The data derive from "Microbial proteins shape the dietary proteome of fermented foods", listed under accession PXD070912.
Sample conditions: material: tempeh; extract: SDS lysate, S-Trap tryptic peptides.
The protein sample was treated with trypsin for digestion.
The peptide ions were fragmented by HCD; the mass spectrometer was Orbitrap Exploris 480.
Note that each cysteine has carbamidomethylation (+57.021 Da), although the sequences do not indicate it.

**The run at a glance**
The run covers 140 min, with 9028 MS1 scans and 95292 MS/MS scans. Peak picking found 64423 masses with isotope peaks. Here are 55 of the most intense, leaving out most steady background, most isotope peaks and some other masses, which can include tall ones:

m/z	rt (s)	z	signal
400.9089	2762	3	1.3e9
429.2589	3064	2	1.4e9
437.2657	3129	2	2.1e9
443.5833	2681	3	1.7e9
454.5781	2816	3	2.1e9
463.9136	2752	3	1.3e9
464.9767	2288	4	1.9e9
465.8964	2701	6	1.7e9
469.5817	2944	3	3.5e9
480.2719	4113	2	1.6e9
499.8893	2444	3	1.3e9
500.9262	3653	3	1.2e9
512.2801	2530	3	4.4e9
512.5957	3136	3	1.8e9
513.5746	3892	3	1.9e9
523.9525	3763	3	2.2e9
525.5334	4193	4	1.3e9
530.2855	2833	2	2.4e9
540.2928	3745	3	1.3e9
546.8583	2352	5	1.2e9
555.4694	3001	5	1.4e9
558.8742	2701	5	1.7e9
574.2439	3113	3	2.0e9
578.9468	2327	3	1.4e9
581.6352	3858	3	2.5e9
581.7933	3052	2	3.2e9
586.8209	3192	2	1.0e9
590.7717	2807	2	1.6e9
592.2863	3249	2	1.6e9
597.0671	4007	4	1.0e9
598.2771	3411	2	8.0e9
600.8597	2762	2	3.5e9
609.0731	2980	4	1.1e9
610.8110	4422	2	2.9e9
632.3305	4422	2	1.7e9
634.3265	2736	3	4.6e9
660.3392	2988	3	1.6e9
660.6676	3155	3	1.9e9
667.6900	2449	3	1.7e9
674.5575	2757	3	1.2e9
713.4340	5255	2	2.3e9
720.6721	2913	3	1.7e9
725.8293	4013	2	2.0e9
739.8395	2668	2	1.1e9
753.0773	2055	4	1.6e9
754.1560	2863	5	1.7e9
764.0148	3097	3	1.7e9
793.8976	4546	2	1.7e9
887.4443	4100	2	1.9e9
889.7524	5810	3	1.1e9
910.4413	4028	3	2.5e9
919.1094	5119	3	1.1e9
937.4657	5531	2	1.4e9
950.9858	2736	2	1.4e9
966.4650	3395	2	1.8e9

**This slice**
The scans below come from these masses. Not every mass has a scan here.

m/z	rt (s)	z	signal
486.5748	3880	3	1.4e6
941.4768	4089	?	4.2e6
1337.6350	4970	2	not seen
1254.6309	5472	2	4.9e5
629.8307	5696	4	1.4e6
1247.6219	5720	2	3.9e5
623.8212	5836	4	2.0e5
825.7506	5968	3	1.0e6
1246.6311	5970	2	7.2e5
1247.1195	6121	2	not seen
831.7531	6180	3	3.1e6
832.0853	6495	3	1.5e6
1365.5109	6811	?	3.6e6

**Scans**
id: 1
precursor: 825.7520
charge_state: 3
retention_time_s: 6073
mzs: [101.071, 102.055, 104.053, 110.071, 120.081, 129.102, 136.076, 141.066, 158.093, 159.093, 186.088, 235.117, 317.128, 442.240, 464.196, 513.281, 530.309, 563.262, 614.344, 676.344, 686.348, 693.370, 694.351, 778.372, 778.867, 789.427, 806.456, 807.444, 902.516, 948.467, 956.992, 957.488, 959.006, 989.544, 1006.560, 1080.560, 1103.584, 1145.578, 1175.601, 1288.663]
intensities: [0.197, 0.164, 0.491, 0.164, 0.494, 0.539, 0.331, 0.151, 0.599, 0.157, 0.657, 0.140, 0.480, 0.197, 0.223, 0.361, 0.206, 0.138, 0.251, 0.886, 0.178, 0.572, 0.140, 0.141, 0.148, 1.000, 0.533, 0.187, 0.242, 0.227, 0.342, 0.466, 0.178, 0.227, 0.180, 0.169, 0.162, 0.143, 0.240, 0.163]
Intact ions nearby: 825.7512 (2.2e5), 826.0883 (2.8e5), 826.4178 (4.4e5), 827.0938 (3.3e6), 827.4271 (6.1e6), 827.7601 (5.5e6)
Sequence: NAMFVPHYNLNANSIIYALN[-17.0265]GR
How sure: 35%
Could also be: anything else, 65%
Annotation:
442.24	y4
513.28	y5
676.34	y6
789.43	y7
902.52	y8
989.54	y9
1103.58	y10
1288.66	y12
956.99	y17²⁺
1145.58	y20²⁺
186.09	b2
317.13	b3
464.20	b4
563.26	b5
948.47	y17-NH3²⁺
778.37	b14-H2O²⁺
158.09	a2
235.12	int(PH)
104.05	imm(M)
110.07	imm(H)
120.08	imm(F)
136.08	imm(Y)
778.87	b14-H2O²⁺ 13C
957.49	y17²⁺ 13C

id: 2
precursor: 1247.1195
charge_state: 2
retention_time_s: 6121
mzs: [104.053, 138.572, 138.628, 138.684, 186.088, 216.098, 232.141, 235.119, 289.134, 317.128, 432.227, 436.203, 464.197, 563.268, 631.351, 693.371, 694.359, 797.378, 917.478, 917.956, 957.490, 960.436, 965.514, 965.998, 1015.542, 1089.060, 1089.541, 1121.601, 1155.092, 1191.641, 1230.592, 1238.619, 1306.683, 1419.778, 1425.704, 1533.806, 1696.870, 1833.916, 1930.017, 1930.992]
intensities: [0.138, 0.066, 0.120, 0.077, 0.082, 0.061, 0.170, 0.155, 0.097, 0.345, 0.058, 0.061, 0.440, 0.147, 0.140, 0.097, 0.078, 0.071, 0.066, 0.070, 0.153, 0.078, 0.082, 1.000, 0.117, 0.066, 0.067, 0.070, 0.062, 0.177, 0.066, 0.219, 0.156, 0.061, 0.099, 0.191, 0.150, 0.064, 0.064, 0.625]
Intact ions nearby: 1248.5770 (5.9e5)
Sequence: NAMFVPHYNLNANSIIYALN[+0.9840]GR
How sure: 60%
Could also be: NAMFVPHYNLN[+0.9840]ANSIIYALNGR, 25%; NAMFVPHYNLNAN[+0.9840]SIIYALNGR, 10%
Too few site-determining ions to place the modification firmly.
Annotation under the best match:
232.14	y2
694.36	y6
1121.60	y10
1306.68	y12
1419.78	y13
1533.81	y14
1696.87	y15
1833.92	y16
917.48	y16²⁺
1930.99	y17
966.00	y17²⁺
1015.54	y18²⁺
1089.06	y19²⁺
186.09	b2
317.13	b3
464.20	b4
563.27	b5
797.38	b7
960.44	b8
957.49	y17-NH3²⁺
289.13	a3
436.20	a4
1238.62	parent-NH3²⁺
235.12	int(PH)
104.05	imm(M)

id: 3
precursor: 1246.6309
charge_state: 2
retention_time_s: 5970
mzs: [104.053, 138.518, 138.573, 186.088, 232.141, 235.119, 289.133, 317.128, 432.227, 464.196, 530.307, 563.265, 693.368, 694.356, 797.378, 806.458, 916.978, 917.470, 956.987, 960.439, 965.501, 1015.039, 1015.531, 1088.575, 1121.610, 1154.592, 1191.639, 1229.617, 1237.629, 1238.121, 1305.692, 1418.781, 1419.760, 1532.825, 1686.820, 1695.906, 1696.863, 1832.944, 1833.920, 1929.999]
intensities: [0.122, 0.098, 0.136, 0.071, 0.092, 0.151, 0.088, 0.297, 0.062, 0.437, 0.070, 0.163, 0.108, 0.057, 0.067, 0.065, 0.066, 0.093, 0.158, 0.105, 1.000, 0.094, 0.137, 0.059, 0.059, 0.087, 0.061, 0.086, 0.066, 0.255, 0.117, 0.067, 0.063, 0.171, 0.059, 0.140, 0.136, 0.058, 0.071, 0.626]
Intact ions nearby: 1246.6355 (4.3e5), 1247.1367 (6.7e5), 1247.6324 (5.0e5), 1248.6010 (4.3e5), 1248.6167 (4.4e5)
Sequence: NAMFVPHYNLNANSIIYALNGR
How sure: 99%
Could also be: none
Annotation:
232.14	y2
530.31	y5
693.37	y6
806.46	y7
1191.64	y11
1305.69	y12
1418.78	y13
1532.83	y14
1695.91	y15
1832.94	y16
916.98	y16²⁺
1930.00	y17
965.50	y17²⁺
1015.04	y18²⁺
1088.58	y19²⁺
186.09	b2
317.13	b3
464.20	b4
563.27	b5
797.38	b7
960.44	b8
1686.82	b15
956.99	y17-NH3²⁺
289.13	a3
1237.63	parent-H2O²⁺
1238.12	parent-NH3²⁺
235.12	int(PH)
104.05	imm(M)

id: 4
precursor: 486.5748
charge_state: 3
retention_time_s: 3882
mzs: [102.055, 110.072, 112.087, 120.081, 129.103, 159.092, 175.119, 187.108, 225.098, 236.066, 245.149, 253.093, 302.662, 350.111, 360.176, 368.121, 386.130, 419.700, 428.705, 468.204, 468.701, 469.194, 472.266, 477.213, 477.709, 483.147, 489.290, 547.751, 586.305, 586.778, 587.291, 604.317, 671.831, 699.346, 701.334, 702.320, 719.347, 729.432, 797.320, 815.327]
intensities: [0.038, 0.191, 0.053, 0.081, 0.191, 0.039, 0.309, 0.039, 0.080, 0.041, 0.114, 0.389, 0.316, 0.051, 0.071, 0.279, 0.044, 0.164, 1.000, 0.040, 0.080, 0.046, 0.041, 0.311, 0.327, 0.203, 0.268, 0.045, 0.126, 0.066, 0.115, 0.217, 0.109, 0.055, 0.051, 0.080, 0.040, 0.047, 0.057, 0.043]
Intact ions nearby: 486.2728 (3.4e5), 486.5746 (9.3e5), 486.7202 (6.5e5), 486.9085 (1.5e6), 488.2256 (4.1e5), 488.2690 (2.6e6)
Sequence: VDWKETPEAHVF
How sure: 35%
Could also be: anything else, 65%
Annotation:
699.35	y6
428.71	b7²⁺
187.11	a2
102.06	imm(E)
110.07	imm(H)
120.08	imm(F)
159.09	imm(W)

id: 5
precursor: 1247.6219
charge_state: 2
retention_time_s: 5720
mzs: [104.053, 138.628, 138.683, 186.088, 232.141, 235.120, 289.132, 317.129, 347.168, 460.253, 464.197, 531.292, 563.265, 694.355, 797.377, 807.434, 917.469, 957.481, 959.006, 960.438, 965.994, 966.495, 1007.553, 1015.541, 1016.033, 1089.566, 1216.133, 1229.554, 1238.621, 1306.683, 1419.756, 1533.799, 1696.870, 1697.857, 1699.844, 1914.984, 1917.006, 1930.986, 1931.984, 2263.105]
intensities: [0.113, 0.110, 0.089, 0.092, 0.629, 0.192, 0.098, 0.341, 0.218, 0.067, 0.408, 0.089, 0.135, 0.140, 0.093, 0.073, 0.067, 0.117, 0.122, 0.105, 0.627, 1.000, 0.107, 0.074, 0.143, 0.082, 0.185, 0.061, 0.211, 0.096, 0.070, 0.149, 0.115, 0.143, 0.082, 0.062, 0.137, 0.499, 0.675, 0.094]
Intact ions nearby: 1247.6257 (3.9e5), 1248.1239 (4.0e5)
Sequence: NAMFVPHYNLNANSIIYALN[+0.9840]GR isolated at M+1
How sure: 90%
Could also be: none
Annotation:
232.14	y2
347.17	y3
460.25	y4
531.29	y5
694.36	y6
807.43	y7
1007.55	y9
1306.68	y12
1419.76	y13
1533.80	y14
1696.87	y15
917.47	y16²⁺
1930.99	y17
965.99	y17²⁺
186.09	b2
317.13	b3
464.20	b4
563.27	b5
797.38	b7
960.44	b8
957.48	y17-NH3²⁺
289.13	a3
1238.62	parent-NH3²⁺
235.12	int(PH)
104.05	imm(M)
966.50	y17²⁺ 13C
1931.98	y17 13C

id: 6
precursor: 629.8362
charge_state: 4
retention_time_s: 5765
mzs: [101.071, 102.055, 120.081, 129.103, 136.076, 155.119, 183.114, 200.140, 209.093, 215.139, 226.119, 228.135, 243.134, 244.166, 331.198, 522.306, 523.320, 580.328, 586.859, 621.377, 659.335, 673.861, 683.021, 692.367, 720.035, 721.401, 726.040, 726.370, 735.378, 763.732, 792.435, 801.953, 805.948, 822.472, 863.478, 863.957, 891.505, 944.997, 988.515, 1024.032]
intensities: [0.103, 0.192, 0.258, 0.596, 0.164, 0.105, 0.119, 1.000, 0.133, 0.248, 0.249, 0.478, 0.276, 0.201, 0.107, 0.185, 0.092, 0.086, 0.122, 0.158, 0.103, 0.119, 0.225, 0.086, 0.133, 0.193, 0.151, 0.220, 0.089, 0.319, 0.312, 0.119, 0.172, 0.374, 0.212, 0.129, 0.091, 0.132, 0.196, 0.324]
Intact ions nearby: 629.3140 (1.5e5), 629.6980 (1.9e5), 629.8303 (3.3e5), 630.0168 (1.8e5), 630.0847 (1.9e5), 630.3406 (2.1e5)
Sequence: NILEASYDTKFEEINKVLFSR
How sure: 90%
Could also be: none
Annotation:
522.31	y4
621.38	y5
805.95	y13²⁺
863.48	y14²⁺
945.00	y15²⁺
988.52	y16²⁺
659.34	y16³⁺
1024.03	y17²⁺
683.02	y17³⁺
726.04	y18³⁺
763.73	y19³⁺
228.14	b2
200.14	a2
215.14	int(LE-CO)
243.13	int(LE)
102.06	imm(E)
120.08	imm(F)
136.08	imm(Y)
726.37	y18³⁺ 13C

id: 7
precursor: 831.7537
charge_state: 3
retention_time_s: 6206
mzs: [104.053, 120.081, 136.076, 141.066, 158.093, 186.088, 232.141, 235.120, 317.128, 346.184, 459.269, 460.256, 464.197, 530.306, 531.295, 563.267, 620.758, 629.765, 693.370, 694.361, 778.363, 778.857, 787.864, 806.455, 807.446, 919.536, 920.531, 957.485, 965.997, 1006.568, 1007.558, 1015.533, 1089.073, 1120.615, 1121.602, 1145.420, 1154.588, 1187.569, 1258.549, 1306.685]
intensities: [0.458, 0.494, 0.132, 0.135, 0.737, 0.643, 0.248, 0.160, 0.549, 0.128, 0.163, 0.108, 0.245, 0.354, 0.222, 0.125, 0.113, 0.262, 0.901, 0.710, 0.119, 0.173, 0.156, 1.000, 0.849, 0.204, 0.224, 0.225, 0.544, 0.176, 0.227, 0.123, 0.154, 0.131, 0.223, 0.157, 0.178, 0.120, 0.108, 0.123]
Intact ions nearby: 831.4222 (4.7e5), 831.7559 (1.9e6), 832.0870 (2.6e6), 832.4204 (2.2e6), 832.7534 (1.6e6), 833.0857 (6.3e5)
Against scan 3, this peptide measures about 0.99 Da heavier. Recurring here: scan 3's b2, b3, b4, b5, y2, y5, y6 and y7. Moved by the same mass, divided by the ion's charge: that scan's y12 to 1306.69, y17²⁺ to 966.00, y18²⁺ to 1015.53, y19²⁺ to 1089.07.
Sequence: NAMFVPHYNLN[+0.9840]ANSIIYALNGR
How sure: 65%
Could also be: NAMFVPHYNLNAN[+0.9840]SIIYALNGR, 30%
Too few site-determining ions to place the modification firmly.
Annotation under the best match:
232.14	y2
346.18	y3
459.27	y4
530.31	y5
693.37	y6
806.46	y7
919.54	y8
1006.57	y9
1120.62	y10
1306.69	y12
966.00	y17²⁺
1015.53	y18²⁺
1089.07	y19²⁺
1154.59	y20²⁺
186.09	b2
317.13	b3
464.20	b4
563.27	b5
1187.57	b10
787.86	b14²⁺
957.49	y17-NH3²⁺
778.86	b14-H2O²⁺
158.09	a2
235.12	int(PH)
104.05	imm(M)
120.08	imm(F)
136.08	imm(Y)

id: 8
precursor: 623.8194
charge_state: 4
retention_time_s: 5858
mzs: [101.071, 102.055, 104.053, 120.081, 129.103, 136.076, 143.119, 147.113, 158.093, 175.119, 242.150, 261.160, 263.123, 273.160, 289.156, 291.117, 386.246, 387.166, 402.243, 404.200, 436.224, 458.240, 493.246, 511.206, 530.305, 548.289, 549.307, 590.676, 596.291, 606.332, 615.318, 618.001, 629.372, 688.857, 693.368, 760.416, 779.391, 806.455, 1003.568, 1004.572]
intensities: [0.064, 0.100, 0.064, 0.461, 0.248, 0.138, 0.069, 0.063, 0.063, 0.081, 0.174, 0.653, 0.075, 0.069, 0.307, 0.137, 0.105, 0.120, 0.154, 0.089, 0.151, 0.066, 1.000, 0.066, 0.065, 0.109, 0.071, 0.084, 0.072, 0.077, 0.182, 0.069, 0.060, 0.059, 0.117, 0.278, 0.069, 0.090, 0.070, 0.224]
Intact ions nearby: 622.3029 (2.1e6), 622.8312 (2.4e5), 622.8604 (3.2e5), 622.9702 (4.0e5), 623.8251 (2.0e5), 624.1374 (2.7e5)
The same neutral mass as scan 3, at another charge, but 2 min earlier. The peaks in common include that scan's y5, y6 and y7.
Sequence: NAMFVPHYNLNANSIIYALNGR
How sure: 60%
Could also be: anything else, 40%
Annotation:
175.12	y1
530.31	y5
693.37	y6
806.46	y7
158.09	a2
104.05	imm(M)
120.08	imm(F)
136.08	imm(Y)

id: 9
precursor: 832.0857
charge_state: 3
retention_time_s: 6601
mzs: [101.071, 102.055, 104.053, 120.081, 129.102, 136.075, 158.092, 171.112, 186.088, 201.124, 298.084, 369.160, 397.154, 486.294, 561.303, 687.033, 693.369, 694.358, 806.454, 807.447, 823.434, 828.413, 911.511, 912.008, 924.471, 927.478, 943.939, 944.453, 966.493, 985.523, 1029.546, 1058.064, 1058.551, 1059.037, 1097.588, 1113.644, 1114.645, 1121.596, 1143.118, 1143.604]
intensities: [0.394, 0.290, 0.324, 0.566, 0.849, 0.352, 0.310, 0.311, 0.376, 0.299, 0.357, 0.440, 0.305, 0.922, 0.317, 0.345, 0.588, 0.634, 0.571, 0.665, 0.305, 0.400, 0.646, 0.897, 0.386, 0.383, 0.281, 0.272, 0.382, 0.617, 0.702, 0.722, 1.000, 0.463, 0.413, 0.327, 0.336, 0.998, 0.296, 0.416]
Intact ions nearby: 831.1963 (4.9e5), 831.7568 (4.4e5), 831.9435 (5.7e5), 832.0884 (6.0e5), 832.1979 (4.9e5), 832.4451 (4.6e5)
Sequence: NAMFVPHYNLNANSIIYALN[+0.9840]GR isolated at M+1
How sure: 25%
Could also be: NAMFVPHYN[+0.9840]LNANSIIYALN[+0.9840]GR, 10%; NAMFVPHYNLN[+0.9840]ANSIIYALN[+0.9840]GR, 10%; anything else, 55%
Annotation under the best match:
694.36	y6
807.45	y7
1121.60	y10
561.30	y10²⁺
186.09	b2
158.09	a2
104.05	imm(M)
120.08	imm(F)
136.08	imm(Y)

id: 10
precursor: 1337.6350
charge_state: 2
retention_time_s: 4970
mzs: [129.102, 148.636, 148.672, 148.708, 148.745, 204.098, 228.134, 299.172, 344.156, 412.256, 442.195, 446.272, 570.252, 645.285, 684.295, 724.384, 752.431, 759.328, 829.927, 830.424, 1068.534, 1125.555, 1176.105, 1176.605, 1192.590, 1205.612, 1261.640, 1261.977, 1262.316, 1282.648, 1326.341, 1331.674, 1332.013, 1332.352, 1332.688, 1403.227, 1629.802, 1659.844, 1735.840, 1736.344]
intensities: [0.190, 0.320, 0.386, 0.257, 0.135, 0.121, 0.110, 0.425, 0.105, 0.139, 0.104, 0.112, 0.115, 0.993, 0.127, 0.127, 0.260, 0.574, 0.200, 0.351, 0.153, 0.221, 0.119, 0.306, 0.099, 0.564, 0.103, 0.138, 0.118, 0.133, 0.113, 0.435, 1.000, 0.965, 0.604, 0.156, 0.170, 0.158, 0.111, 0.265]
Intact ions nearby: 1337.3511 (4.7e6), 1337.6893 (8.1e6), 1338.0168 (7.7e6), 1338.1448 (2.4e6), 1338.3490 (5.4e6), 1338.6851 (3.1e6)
Sequence: QSQVSELKYEGNWGPLVNPESQQG
How sure: 90%
Could also be: none
Annotation:
204.10	y2
645.29	y6
759.33	y7
1068.53	y10
1125.56	y11
344.16	b3
1192.59	b10
442.20	int(PESQ)
570.25	int(PESQQ)

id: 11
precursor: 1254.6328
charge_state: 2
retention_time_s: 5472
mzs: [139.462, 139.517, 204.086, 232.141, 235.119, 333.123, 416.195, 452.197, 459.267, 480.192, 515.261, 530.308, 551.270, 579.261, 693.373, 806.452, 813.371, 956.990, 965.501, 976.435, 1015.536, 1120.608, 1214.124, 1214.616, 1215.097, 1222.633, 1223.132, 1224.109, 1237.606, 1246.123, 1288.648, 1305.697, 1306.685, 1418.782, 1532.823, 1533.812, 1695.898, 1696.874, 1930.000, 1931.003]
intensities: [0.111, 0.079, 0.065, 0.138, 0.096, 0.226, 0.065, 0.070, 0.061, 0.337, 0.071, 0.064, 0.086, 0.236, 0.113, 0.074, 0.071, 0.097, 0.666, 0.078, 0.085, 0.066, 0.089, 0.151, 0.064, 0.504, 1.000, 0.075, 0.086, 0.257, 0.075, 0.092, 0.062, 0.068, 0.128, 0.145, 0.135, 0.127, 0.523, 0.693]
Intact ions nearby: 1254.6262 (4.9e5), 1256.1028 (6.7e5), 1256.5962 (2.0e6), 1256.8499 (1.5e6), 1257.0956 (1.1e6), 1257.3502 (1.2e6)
Compared with scan 3, this peptide measures about 16.00 Da heavier. Shared peaks include that scan's y6, y7, y12, y13, y14, y15, y17 and y17²⁺. Shifted by that mass: scan 3's b3 to 333.12, b4 to 480.19, b5 to 579.26, b7 to 813.37, b8 to 976.44.
Sequence: NAM[+15.9949]FVPHYNLNANSIIYALNGR
How sure: 99%
Could also be: none
Annotation:
232.14	y2
459.27	y4
530.31	y5
693.37	y6
806.45	y7
1120.61	y10
1305.70	y12
1418.78	y13
1532.82	y14
1695.90	y15
1930.00	y17
965.50	y17²⁺
333.12	b3
480.19	b4
579.26	b5
813.37	b7
976.44	b8
956.99	y17-NH3²⁺
416.20	b4-CH4SO
515.26	b5-CH4SO
452.20	a4
551.27	a5
1222.63	parent-CH4SO²⁺
1246.12	parent-NH3²⁺
235.12	int(PH)
1223.13	parent-CH4SO²⁺ 13C
1931.00	y17 13C

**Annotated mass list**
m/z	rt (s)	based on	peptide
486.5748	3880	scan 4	VDWKETPEAHVF (only a guess)
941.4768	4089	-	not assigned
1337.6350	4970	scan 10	QSQVSELKYEGNWGPLVNPESQQG
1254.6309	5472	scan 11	NAM[+15.9949]FVPHYNLNANSIIYALNGR
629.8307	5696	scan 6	NILEASYDTKFEEINKVLFSR
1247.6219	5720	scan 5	NAMFVPHYNLNANSIIYALN[+0.9840]GR isolated at M+1
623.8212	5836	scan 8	NAMFVPHYNLNANSIIYALNGR (uncertain)
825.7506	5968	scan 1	NAMFVPHYNLNANSIIYALN[-17.0265]GR (only a guess)
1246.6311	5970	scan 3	NAMFVPHYNLNANSIIYALNGR
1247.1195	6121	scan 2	NAMFVPHYNLNANSIIYALN[+0.9840]GR (site uncertain)
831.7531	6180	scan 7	NAMFVPHYNLN[+0.9840]ANSIIYALNGR (site uncertain)
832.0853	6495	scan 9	NAMFVPHYNLNANSIIYALN[+0.9840]GR isolated at M+1 (only a guess)
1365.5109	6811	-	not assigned